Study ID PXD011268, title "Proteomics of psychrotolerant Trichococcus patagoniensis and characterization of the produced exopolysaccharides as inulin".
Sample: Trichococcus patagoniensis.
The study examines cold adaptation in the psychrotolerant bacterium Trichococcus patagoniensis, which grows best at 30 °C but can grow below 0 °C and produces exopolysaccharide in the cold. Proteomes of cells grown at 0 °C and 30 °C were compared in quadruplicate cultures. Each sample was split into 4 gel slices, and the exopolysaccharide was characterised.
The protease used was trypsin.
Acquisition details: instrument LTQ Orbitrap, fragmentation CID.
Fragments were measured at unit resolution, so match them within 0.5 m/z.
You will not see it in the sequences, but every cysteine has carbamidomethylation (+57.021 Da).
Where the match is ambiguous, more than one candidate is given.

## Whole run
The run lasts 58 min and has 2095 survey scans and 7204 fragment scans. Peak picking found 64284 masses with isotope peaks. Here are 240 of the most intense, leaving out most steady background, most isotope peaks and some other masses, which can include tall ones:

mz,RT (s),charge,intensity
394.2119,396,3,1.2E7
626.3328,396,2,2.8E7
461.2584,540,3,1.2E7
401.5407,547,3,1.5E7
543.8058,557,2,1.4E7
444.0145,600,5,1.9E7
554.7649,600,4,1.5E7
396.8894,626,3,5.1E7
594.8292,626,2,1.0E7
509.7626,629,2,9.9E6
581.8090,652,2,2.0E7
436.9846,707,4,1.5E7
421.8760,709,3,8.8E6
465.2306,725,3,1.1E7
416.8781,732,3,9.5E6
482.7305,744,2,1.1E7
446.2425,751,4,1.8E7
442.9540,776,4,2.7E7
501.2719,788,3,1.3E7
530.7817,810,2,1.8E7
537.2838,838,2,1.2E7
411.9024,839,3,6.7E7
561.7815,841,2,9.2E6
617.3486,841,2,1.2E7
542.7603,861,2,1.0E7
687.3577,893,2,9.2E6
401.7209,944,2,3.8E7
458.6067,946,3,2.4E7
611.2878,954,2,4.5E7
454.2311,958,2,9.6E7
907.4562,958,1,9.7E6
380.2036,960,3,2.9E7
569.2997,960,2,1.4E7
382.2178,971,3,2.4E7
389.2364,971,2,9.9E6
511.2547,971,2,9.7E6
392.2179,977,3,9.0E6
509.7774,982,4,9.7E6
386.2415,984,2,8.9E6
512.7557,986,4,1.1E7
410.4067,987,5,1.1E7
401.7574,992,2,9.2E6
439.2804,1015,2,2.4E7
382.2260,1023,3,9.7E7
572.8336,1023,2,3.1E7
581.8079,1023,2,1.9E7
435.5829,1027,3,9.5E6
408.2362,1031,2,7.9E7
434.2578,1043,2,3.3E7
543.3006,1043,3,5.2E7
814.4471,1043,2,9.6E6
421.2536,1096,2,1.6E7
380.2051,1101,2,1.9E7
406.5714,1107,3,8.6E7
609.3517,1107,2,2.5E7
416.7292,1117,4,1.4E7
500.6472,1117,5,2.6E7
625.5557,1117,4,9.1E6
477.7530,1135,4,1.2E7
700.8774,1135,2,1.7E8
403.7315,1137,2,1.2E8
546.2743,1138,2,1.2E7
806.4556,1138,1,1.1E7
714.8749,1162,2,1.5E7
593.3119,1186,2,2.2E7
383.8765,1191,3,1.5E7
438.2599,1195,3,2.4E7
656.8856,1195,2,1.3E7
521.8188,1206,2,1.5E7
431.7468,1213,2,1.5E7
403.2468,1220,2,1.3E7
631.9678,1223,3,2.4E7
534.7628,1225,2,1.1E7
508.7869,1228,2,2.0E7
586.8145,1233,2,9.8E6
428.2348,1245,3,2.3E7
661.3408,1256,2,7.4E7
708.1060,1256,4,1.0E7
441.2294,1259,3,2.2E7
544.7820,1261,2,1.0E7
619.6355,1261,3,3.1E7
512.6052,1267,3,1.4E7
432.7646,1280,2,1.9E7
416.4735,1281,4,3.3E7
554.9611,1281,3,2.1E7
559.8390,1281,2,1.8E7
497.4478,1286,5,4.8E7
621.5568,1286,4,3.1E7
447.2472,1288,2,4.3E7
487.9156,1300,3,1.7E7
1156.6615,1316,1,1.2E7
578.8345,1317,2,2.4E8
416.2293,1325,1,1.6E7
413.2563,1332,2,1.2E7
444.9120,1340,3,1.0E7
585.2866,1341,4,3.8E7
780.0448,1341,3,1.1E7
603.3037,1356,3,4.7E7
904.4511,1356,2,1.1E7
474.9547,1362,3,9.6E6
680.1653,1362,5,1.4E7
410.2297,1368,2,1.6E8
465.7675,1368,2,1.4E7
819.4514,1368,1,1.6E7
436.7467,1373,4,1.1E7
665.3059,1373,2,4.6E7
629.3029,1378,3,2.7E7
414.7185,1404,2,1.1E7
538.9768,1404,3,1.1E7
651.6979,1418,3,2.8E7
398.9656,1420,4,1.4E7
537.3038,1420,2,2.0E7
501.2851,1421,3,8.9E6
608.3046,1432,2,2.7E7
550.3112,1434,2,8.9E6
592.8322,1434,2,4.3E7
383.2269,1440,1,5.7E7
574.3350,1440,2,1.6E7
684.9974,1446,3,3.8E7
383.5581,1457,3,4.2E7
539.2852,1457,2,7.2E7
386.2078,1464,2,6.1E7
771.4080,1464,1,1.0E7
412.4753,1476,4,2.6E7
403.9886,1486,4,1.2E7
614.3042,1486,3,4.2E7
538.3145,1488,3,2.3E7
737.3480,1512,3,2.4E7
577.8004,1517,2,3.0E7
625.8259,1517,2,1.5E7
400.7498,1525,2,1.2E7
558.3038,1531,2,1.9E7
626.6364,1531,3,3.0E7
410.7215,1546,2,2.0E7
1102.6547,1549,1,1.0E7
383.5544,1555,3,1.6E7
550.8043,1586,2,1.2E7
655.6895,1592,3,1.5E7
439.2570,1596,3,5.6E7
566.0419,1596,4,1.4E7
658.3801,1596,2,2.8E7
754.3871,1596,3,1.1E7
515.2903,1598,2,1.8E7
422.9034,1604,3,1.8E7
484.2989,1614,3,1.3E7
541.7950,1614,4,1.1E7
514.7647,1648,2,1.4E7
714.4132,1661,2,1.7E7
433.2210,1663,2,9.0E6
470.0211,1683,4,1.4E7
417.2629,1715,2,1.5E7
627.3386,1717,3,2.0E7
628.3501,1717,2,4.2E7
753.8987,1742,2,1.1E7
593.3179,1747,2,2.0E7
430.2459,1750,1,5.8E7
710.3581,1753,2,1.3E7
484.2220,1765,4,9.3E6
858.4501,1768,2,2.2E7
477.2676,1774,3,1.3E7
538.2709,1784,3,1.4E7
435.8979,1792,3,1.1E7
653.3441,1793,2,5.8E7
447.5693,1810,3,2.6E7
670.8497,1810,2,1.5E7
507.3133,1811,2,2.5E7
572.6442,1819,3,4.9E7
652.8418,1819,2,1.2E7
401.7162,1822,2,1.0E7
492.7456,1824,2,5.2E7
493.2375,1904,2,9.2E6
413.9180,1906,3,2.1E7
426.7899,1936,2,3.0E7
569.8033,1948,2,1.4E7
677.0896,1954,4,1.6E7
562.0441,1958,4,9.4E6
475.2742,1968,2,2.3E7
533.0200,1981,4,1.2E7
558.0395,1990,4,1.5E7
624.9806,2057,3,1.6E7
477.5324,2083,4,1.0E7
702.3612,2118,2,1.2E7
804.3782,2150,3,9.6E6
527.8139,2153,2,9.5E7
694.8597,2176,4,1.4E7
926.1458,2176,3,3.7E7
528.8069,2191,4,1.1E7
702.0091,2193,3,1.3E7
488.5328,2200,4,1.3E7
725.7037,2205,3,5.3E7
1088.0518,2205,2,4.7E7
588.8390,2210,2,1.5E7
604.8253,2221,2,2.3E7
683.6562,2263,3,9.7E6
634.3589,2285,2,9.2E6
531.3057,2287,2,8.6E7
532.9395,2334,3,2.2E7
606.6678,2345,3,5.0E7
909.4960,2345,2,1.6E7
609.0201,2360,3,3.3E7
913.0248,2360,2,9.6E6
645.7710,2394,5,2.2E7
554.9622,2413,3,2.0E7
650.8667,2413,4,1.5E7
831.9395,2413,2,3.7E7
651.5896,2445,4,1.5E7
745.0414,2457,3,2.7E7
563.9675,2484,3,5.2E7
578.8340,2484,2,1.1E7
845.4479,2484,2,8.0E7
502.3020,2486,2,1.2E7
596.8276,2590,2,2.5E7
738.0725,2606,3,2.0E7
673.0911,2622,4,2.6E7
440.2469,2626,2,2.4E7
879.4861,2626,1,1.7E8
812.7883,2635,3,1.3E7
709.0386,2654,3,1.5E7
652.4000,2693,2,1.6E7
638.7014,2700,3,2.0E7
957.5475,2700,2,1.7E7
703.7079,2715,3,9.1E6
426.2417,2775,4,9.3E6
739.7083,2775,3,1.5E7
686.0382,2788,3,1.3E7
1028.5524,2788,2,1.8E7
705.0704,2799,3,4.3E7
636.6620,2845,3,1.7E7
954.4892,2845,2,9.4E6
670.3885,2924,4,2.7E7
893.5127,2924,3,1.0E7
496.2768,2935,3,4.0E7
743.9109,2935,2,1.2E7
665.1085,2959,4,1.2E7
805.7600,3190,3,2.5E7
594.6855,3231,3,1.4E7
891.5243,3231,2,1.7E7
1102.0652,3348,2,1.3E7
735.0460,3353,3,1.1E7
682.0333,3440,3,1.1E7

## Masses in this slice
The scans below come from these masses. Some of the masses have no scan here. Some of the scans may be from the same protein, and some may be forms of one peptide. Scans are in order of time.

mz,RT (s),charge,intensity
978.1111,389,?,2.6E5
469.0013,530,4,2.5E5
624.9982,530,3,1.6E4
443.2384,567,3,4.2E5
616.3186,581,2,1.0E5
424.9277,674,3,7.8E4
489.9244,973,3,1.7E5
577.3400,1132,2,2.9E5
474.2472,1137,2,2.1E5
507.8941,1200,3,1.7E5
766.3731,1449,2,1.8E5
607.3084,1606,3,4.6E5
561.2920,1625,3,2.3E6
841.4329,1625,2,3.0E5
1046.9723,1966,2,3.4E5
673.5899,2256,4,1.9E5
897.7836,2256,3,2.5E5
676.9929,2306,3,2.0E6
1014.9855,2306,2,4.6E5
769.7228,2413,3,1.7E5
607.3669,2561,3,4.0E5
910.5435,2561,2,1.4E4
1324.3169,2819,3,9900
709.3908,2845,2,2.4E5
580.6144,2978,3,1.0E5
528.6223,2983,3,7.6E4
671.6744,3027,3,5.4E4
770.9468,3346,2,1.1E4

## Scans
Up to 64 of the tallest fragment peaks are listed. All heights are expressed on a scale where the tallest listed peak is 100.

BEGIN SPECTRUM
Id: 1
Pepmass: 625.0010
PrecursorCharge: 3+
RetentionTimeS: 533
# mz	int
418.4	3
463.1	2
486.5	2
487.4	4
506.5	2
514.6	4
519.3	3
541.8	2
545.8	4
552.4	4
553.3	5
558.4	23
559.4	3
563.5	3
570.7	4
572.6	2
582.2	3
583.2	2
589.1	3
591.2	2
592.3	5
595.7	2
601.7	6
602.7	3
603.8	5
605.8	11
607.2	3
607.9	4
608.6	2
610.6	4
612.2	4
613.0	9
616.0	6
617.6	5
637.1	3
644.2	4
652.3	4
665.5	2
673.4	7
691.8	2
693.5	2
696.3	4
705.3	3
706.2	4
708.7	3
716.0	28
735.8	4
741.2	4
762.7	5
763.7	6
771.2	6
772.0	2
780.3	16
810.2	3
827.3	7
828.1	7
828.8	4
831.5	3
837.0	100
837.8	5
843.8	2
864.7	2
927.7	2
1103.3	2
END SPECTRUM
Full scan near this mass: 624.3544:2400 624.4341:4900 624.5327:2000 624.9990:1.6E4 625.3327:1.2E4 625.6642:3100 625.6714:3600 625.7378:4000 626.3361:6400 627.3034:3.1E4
Marked peaks: y14++ (716.0), y15++ (780.3), y16++ (837.0), y16+++ (558.4)
First choice: TVLETGATKHDRTGTGTK (prob. 90%)

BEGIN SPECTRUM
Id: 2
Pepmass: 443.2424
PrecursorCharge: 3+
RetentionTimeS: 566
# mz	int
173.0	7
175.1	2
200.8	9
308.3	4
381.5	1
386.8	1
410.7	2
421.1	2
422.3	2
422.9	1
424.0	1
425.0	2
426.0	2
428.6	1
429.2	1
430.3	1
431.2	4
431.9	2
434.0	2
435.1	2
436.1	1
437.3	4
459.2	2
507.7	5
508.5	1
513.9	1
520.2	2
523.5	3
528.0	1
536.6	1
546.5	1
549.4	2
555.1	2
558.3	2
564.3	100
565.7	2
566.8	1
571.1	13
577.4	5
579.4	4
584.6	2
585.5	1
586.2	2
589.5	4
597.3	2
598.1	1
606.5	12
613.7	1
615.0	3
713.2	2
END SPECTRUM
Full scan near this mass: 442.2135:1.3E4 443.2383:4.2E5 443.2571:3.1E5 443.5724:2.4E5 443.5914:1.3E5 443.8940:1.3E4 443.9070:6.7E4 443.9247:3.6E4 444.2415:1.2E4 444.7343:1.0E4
Marked peaks: y9++ (507.7), y10++ (564.3), b2 (200.8), b11++ (577.4)
First choice: TVLETGATKHDR (prob. 99%)

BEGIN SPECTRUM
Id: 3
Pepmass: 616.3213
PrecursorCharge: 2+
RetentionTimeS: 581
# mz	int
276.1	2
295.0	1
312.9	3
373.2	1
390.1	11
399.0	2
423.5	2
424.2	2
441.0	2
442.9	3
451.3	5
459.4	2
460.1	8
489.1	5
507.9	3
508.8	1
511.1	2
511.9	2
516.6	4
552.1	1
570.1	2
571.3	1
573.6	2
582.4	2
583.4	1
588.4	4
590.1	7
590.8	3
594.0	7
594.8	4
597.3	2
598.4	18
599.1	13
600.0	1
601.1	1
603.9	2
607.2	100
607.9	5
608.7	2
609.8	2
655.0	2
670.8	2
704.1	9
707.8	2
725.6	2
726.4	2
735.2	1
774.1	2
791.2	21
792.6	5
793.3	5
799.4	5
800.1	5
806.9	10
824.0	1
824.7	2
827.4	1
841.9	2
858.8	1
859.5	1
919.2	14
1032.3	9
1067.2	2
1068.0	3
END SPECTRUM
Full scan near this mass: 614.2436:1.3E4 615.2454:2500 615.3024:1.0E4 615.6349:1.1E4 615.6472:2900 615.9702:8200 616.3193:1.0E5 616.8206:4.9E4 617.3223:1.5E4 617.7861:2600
Marked peaks: y3 (390.1), y4 (489.1), y5 (590.1), y6 (704.1), y7 (791.2), y8 (919.2), y8++ (460.1), y9 (1032.3), y9++ (516.6), b3 (312.9), y7-NH3 (774.1), b5-NH3 (511.1), precursor-H2O++ (607.2)
First choice: QAIQSNTVNEK (prob. 99%)

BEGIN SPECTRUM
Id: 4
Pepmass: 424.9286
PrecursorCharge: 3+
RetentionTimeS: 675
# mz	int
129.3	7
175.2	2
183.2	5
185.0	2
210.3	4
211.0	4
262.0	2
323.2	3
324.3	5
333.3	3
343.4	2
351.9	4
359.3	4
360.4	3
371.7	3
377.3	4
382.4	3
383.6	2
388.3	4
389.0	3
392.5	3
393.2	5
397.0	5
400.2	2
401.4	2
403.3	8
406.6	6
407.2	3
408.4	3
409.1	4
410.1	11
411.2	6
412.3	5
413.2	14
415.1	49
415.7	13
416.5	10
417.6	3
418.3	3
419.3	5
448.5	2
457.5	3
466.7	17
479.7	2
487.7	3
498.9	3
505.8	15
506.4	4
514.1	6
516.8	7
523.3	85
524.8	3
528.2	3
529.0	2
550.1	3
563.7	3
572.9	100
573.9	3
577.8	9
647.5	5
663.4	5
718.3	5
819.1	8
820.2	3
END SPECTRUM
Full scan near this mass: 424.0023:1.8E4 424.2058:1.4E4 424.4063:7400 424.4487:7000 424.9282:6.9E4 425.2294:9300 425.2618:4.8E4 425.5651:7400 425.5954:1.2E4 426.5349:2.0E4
Marked peaks: y1 (175.2), y7 (718.3), y8 (819.1), y8++ (410.1), y9++ (466.7), y10++ (523.3), y11++ (572.9), y3-NH3 (415.1), y8 isotope (820.2)
First choice: KVLITAGGTKER (prob. 99%)

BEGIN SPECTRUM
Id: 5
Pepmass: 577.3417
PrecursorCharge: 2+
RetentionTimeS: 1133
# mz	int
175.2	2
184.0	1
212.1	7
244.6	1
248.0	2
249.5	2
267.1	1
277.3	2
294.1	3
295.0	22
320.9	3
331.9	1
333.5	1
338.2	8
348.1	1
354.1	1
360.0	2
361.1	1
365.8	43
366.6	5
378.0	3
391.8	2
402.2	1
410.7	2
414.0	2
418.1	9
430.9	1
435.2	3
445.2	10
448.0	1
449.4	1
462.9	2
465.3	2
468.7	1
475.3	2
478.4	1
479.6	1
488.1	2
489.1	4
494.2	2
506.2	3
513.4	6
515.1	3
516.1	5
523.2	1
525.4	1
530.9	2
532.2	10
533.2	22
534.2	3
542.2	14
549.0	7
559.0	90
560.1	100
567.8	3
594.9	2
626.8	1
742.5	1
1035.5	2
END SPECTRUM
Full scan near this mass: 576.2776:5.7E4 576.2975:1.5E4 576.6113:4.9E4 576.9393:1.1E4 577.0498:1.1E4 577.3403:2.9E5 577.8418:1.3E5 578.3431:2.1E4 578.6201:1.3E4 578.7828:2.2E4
Marked peaks: no ion series assigned
First choice: no peptide assigned

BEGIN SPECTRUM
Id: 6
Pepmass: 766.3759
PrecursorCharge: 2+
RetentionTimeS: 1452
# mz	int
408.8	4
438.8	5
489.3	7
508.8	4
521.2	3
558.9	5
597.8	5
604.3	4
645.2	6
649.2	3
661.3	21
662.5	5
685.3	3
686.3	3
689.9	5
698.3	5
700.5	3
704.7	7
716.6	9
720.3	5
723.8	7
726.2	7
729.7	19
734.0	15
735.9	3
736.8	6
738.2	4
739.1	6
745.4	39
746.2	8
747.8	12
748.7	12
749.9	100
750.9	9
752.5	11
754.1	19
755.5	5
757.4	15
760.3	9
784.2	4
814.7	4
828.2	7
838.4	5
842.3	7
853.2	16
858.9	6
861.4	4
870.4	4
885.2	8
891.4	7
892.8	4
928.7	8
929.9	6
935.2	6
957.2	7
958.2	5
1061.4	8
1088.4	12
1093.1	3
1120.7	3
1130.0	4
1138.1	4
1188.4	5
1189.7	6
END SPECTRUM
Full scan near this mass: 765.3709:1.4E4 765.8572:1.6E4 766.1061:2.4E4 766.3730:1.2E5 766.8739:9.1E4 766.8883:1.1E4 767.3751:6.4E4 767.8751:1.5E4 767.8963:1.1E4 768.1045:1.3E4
Marked peaks: y4 (489.3), y5 (604.3), y6 (661.3), y7 (760.3), b7-NH3 (755.5), precursor-H2O++ (757.4)
First choice: ELSDNNVVGDINSR (prob. 90%)

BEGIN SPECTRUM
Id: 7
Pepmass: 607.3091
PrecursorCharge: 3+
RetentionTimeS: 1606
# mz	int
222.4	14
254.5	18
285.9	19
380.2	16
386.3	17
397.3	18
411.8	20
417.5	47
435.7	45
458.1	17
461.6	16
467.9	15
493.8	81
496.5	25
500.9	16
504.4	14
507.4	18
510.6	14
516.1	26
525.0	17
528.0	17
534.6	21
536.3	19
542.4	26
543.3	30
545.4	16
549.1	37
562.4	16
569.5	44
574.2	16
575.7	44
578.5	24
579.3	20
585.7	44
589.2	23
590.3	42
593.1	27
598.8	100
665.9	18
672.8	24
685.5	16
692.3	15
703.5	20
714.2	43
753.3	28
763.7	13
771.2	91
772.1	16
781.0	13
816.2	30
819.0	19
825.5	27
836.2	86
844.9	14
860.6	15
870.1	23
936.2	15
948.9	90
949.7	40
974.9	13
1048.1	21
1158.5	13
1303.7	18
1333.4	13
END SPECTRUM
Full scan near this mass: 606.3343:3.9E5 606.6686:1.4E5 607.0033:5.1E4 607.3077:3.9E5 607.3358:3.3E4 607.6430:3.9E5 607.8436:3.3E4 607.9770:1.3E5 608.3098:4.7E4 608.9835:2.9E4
Marked peaks: no ion series assigned
First choice: no reliable match

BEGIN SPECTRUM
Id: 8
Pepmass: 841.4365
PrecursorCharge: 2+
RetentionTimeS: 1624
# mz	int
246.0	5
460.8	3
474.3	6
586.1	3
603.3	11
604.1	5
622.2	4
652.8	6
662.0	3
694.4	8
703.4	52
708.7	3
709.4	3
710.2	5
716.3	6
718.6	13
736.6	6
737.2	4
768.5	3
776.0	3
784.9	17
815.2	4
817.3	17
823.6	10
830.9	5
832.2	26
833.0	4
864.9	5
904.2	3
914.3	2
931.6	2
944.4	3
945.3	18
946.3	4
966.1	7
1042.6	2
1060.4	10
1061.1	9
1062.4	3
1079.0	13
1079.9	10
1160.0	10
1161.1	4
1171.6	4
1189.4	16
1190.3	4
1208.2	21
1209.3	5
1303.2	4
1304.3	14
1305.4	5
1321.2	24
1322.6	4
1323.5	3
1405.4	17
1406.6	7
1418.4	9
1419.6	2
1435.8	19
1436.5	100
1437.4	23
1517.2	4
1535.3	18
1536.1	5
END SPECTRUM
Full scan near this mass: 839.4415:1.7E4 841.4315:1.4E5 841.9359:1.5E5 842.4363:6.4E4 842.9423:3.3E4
Marked peaks: y2 (246.0), y5 (603.3), y6 (716.3), y7 (817.3), y8 (945.3), y9 (1060.4), y10 (1189.4), y12 (1405.4), y12++ (703.4), y13++ (784.9), b5 (622.2), b6 (737.2), b8 (966.1), b10 (1208.2), b11 (1321.2), b12 (1436.5), b12++ (718.6), y12-H2O++ (694.4), b9-NH3 (1062.4), b12-H2O (1418.4), y11 or b11-NH3 (1304.3), precursor-H2O++ (832.2), y8 isotope (946.3), b10 isotope (1209.3), b12 isotope (1437.4)
First choice: LYTDEDKTIEIDVK (prob. 99%)

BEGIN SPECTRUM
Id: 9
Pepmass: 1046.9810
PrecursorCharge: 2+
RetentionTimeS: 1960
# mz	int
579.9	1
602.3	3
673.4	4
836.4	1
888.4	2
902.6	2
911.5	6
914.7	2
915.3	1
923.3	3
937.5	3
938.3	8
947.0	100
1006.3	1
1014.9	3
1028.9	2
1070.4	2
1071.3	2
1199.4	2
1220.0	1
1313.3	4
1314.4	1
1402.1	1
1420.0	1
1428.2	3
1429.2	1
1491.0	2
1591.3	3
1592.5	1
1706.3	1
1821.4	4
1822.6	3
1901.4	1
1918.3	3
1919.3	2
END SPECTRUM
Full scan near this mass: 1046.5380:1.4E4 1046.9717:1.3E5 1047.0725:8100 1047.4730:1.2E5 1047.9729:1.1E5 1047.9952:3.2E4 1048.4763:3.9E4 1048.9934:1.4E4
Marked peaks: b6 (602.3)
First choice: EKISGSLNDNSNNSNNEEK (prob. 60%); else something else (prob. 40%)

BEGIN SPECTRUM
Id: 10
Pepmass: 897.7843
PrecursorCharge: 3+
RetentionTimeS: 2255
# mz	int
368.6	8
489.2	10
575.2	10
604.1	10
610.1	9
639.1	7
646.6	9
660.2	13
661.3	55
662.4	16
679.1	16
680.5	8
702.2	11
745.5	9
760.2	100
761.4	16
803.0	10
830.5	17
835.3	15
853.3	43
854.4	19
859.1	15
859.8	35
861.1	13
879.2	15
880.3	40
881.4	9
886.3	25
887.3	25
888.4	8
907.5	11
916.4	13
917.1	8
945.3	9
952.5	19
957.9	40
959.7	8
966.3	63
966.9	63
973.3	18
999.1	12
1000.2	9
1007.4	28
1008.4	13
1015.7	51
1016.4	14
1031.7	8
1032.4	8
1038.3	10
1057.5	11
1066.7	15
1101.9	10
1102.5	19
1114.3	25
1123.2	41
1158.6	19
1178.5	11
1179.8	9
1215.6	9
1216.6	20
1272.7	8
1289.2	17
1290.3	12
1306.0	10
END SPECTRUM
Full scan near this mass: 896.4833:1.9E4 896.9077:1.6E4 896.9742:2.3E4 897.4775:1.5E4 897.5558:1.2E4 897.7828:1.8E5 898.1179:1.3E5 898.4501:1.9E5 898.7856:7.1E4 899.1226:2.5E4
Relative to scan 6, this peptide measures about 1159.59 Da heavier. Shared peaks include that scan's y4, y5, y6 and y7.
Marked peaks: y4 (489.2), y5 (604.1), y6 (661.3), y7 (760.2), y8 (859.1), y9 (973.3), y15++ (830.5), y20++ (1123.2), y21++ (1179.8), b9 (1032.4), b13++ (745.5), b14++ (803.0), b15++ (859.8), b17++ (966.9), b18++ (1015.7), b20++ (1101.9), b21++ (1158.6), b22++ (1215.6), y13++ or b12++ (702.2), y6 isotope (662.4), y7 isotope (761.4)
First choice: IGYINDQDIKELSDNNVVGDINSR (prob. 99%)

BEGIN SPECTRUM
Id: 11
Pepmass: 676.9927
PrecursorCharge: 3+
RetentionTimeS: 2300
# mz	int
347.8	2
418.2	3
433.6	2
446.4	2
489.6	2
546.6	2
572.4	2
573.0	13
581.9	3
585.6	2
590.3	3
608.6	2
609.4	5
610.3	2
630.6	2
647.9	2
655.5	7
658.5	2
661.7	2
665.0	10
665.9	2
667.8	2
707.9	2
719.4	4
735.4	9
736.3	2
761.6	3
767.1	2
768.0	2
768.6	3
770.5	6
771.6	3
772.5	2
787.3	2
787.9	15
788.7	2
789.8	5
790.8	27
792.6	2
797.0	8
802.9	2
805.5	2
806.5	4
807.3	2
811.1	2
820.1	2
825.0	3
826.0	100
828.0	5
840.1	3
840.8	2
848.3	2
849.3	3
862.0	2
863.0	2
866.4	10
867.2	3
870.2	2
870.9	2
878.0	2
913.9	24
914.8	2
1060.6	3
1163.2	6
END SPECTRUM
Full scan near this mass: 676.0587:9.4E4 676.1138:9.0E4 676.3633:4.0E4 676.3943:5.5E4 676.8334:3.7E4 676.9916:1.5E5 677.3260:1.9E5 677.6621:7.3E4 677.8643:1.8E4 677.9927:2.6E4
Marked peaks: y3 (418.2), y5 (590.3), y6 (719.4), y7 (866.4), y11++ (665.0), b15++ (806.5), b16++ (870.9), y13-H2O++ (735.4), y16-H2O++ (913.9)
First choice: LAELDSAYQTAFETAENR (prob. 90%)

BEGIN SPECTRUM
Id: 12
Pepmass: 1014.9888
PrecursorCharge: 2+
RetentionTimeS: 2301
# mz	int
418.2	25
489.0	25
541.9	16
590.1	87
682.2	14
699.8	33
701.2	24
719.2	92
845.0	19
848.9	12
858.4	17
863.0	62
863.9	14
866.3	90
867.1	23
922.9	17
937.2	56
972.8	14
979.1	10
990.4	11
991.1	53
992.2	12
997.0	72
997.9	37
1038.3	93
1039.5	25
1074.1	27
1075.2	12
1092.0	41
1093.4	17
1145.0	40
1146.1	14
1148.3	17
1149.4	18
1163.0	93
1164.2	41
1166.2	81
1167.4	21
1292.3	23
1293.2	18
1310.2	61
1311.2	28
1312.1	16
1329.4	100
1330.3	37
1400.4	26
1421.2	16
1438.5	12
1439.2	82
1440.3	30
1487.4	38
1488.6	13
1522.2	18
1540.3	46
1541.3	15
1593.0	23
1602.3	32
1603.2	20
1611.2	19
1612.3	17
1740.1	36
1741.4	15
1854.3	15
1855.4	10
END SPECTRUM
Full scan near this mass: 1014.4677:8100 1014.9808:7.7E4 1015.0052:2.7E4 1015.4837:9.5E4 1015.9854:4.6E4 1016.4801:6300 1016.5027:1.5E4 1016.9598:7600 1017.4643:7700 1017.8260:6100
Same neutral mass as scan 11, in a different charge state and at about the same time. Shared peaks include scan 11's y5, y6 and y7.
Marked peaks: y4 (489.0), y5 (590.1), y6 (719.2), y7 (866.3), y8 (937.2), y9 (1038.3), y10 (1166.2), y11 (1329.4), y12 (1400.4), y13 (1487.4), y14 (1602.3), y15++ (858.4), y16++ (922.9), b5 (541.9), b8 (863.0), b9 (991.1), b10 (1092.0), b12 (1310.2), b13 (1439.2), b14 (1540.3), y10-H2O (1148.3), b7-H2O (682.2), b8-H2O (845.0), b10-H2O (1074.1), b12-H2O (1292.3), y6-H2O or y12++ (701.2), b8 isotope (863.9), b9 isotope (992.2), y9 isotope (1039.5), y10 isotope (1167.4), b12-H2O isotope (1293.2), b12 isotope (1311.2), y11 isotope (1330.3), b13 isotope (1440.3), b14 isotope (1541.3), y14 isotope (1603.2)
First choice: LAELDSAYQTAFETAENR (prob. 99%)

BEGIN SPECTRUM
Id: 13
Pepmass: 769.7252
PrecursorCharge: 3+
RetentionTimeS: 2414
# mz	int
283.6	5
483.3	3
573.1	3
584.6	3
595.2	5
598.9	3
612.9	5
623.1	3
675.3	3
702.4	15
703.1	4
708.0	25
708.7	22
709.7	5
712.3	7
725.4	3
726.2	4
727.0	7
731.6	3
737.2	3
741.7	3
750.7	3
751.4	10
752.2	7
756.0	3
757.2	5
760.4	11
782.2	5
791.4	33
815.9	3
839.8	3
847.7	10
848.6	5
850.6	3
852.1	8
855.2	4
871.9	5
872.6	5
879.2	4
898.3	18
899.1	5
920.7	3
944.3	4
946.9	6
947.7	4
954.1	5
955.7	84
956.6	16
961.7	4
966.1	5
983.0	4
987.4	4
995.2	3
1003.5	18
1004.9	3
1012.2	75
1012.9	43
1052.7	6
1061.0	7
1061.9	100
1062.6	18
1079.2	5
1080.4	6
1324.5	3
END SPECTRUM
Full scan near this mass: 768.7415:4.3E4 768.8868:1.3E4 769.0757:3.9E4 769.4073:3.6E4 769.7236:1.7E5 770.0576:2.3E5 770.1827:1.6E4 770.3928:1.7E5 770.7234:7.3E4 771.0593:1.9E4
Marked peaks: y11 (1324.5), y12++ (727.0), y13++ (791.4), y14++ (847.7), y15++ (898.3), y16++ (955.7), y17++ (1012.2), y18++ (1061.9), y18+++ (708.7), b15++ (850.6), y17-H2O++ (1003.5), y18-H2O+++ (702.4)
First choice: AIVIDTLEQEETEIDKM[+15.9949]ASR (prob. 90%)

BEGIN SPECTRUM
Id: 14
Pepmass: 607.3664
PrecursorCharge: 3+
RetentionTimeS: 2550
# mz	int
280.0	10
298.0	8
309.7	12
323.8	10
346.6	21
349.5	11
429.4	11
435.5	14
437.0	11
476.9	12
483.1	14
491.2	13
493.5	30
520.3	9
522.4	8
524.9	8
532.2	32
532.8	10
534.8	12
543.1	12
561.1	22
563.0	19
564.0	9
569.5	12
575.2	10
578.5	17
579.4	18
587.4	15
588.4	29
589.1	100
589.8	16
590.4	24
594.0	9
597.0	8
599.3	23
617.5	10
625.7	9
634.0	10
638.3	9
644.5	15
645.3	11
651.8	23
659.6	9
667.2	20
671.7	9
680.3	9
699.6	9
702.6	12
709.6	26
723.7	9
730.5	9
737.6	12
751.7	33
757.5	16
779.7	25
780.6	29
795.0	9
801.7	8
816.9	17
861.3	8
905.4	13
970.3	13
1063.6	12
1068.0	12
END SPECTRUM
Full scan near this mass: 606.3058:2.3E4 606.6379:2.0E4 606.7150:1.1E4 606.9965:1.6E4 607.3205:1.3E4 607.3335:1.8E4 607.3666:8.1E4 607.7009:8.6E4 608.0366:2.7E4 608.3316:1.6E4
Marked peaks: y6 (587.4), y7 (644.5), y8 (757.5), b7 (780.6), b10 (1063.6), b11++ (589.1), b12++ (617.5), b16++ (795.0), y16+++ or b10++ (532.2)
First choice: ILKPNDVIGIIGGGQLGR (prob. 90%)

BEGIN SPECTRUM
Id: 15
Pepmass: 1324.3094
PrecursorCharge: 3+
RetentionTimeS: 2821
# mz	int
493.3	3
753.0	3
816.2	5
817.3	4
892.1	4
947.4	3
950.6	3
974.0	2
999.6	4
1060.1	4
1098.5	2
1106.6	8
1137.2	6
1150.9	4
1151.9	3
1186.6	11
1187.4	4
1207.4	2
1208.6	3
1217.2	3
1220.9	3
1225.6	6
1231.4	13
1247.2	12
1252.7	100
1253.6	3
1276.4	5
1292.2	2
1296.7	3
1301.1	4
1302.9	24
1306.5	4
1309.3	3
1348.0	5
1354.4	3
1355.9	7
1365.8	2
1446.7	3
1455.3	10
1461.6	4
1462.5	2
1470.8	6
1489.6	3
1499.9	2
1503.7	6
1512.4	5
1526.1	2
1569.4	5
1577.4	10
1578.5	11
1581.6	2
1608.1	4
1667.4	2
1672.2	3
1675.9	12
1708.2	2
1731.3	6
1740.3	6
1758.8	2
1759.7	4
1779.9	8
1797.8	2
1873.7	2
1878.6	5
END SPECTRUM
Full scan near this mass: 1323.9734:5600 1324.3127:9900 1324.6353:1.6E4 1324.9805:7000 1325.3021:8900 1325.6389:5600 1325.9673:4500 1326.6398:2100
Marked peaks: no ion series assigned
First choice: no peptide assigned

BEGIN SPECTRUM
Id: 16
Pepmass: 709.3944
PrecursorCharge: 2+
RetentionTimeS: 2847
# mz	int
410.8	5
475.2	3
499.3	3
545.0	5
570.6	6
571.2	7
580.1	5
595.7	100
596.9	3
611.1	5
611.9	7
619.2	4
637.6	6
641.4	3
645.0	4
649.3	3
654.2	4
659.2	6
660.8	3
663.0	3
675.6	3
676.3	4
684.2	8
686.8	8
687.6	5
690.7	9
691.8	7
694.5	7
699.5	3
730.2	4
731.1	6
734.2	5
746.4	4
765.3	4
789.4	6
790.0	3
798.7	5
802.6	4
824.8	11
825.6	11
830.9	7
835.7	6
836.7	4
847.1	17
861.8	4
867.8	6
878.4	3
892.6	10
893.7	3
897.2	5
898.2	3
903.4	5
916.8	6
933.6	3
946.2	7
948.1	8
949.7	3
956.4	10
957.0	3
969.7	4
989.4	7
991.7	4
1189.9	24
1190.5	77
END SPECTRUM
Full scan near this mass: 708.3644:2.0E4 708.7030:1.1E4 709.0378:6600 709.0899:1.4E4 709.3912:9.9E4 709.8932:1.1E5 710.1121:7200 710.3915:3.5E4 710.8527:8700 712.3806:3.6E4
Marked peaks: y5 (619.2), y6 (734.2), y7 (847.1), y10 (1190.5), y10++ (595.7), b5 (571.2), b6 (684.2), b8-H2O (878.4)
First choice: VQPFVIDPFEVK (prob. 90%)

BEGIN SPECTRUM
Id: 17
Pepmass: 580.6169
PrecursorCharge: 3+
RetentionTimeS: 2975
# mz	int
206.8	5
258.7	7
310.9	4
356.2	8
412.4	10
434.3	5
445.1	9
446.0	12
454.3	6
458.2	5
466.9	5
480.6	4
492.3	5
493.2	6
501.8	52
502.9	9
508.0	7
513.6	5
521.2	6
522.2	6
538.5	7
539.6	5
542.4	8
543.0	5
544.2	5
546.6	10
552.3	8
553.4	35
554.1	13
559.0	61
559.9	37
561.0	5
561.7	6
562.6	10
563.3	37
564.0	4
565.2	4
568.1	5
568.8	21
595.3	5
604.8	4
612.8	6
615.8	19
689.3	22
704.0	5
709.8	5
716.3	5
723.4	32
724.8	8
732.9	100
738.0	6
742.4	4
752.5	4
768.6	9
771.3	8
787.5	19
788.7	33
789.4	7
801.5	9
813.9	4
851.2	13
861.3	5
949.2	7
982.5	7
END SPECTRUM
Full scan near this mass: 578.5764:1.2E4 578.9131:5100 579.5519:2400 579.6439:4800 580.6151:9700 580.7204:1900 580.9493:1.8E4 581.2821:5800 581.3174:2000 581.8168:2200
Marked peaks: y6 (742.4), y7++ (445.1), y8++ (501.8), y10++ (615.8), y11++ (689.3), y12++ (732.9), b7 (851.2)
First choice: M[+15.9949]QSFLDIFHNWSAK (prob. 99%)

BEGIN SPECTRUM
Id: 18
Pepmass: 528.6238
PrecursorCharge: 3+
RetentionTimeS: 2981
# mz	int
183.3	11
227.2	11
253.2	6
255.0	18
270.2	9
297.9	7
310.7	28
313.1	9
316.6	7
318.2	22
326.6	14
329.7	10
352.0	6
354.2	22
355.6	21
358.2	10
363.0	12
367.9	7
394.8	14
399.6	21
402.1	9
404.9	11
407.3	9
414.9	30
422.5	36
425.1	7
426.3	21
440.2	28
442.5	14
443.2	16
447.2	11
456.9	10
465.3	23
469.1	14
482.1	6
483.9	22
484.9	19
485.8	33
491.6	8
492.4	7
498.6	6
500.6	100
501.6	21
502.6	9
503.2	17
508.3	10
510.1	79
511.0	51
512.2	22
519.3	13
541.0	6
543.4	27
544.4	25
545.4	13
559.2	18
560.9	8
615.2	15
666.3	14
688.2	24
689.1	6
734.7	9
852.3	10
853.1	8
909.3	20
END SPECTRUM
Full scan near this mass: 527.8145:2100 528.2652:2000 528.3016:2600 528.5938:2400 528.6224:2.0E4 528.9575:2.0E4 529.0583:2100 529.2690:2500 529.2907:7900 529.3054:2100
Marked peaks: no ion series assigned
First choice: unknown

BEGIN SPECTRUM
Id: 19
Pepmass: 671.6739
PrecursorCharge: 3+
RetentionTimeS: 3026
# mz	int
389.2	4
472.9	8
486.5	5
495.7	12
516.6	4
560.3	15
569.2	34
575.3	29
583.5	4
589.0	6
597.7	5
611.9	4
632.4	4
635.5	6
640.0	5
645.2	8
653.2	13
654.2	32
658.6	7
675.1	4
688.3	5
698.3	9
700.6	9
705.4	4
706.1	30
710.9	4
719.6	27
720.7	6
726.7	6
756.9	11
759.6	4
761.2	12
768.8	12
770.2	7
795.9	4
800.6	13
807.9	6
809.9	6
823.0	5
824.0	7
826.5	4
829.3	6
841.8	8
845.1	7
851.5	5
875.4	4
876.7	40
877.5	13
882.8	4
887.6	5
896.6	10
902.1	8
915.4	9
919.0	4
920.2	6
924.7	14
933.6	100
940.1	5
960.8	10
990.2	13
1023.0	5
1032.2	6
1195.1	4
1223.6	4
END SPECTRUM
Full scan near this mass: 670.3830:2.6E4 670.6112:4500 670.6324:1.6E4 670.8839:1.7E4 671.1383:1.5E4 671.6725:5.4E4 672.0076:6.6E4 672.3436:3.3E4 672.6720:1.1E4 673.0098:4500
Marked peaks: y5 (575.3), y6 (706.1), y8 (876.7), y11 (1223.6), y17++ (933.6), b9++ (495.7), b12++ (654.2), y6-H2O (688.3), y10++ or b10++ (569.2), b14-NH3++ or b14-H2O++ (768.8)
First choice: M[+15.9949]KATNVESLFGLMDEAIK (prob. 99%)

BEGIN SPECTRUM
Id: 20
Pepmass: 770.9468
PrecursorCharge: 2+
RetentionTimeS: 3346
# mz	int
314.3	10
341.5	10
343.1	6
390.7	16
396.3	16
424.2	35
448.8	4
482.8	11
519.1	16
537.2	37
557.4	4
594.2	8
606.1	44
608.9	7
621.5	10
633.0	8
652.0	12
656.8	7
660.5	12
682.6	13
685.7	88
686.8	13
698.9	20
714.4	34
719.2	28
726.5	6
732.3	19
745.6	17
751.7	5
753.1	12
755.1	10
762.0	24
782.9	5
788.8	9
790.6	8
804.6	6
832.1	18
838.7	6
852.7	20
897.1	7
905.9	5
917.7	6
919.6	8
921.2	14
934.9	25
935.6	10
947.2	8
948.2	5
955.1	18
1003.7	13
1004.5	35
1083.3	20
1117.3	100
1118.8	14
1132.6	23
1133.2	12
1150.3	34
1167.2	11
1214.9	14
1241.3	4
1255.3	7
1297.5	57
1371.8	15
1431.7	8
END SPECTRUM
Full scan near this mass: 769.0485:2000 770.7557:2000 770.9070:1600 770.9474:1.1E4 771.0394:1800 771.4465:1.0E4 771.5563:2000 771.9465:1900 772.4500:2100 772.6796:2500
Marked peaks: y5 (606.1), y6 (719.2), y8 (947.2), y9 (1004.5), y10 (1117.3), y11++ (608.9), y13++ (685.7), y14++ (714.4), b5 (424.2), b6 (537.2), b7 (594.2), b10 (935.6), b12 (1150.3), b13 (1297.5), b12-H2O (1132.6), y4 or b6-H2O (519.1), precursor-H2O++ (762.0), y8 isotope (948.2)
First choice: IGPGVLGDLLSQFPK (prob. 99%)

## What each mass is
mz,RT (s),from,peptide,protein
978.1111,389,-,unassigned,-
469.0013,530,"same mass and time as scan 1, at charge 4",TVLETGATKHDRTGTGTK,thyA
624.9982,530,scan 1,TVLETGATKHDRTGTGTK,thyA
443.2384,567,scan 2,TVLETGATKHDR,thyA
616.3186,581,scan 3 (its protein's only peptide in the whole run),QAIQSNTVNEK,Replicative DNA helicase loader DnaI (A0A2T5IQW9) (rests on one peptide)
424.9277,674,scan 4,KVLITAGGTKER,coaBC
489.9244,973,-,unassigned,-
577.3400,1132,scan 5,unassigned,-
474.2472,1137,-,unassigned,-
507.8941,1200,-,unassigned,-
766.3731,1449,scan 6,ELSDNNVVGDINSR,DNA-binding transcriptional regulator LsrR (DeoR family) (A0A2T5IJE7)
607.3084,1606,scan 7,unassigned,-
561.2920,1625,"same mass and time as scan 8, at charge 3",LYTDEDKTIEIDVK,rpoA
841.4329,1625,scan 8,LYTDEDKTIEIDVK,rpoA
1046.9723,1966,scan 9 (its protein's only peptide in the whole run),EKISGSLNDNSNNSNNEEK (uncertain),"DNA helicase/exodeoxyribonuclease V subunit B (A0A2T5IL00), if the peptide is right (rests on one peptide)"
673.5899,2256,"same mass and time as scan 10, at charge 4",IGYINDQDIKELSDNNVVGDINSR,DNA-binding transcriptional regulator LsrR (DeoR family) (A0A2T5IJE7)
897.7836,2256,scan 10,IGYINDQDIKELSDNNVVGDINSR,DNA-binding transcriptional regulator LsrR (DeoR family) (A0A2T5IJE7)
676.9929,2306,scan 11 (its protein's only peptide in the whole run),LAELDSAYQTAFETAENR,Zinc transport system substrate-binding protein (A0A2T5IPC5) (rests on one peptide)
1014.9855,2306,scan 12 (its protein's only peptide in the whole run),LAELDSAYQTAFETAENR,Zinc transport system substrate-binding protein (A0A2T5IPC5) (rests on one peptide)
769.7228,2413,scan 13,AIVIDTLEQEETEIDKM[+15.9949]ASR,DNA-binding transcriptional regulator LsrR (DeoR family) (A0A2T5IJE7)
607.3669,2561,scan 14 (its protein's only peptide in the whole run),ILKPNDVIGIIGGGQLGR,purK (rests on one peptide)
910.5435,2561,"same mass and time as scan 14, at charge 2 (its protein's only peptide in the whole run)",ILKPNDVIGIIGGGQLGR,purK (rests on one peptide)
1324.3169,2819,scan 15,unassigned,-
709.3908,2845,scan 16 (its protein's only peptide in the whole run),VQPFVIDPFEVK,L-ascorbate 6-phosphate lactonase (A0A2T5IGN2) (rests on one peptide)
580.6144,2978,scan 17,M[+15.9949]QSFLDIFHNWSAK,Site-specific DNA-methyltransferase (Adenine-specific) (A0A2T5IR87)
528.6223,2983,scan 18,unassigned,-
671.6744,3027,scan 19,M[+15.9949]KATNVESLFGLMDEAIK,Site-specific DNA-methyltransferase (Adenine-specific) (A0A2T5IR87)
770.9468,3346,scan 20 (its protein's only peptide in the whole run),IGPGVLGDLLSQFPK,selD (rests on one peptide)

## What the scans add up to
- Scans 1 and 2: 2 peptides of Thymidylate synthase (thyA, A0A2T5IKT4). These scans cover residues 11-28 of its 315 residues.
- Scans 6, 10 and 13: 3 peptides of DNA-binding transcriptional regulator LsrR (DeoR family) (C8U37_11149, A0A2T5IJE7). These scans cover residues 77-96 and 221-244 of its 313 residues.
- Scans 17 and 19: 2 peptides of Site-specific DNA-methyltransferase (Adenine-specific) (C8U37_101164, A0A2T5IR87). These scans cover residues 1-18 and 322-335 of its 337 residues.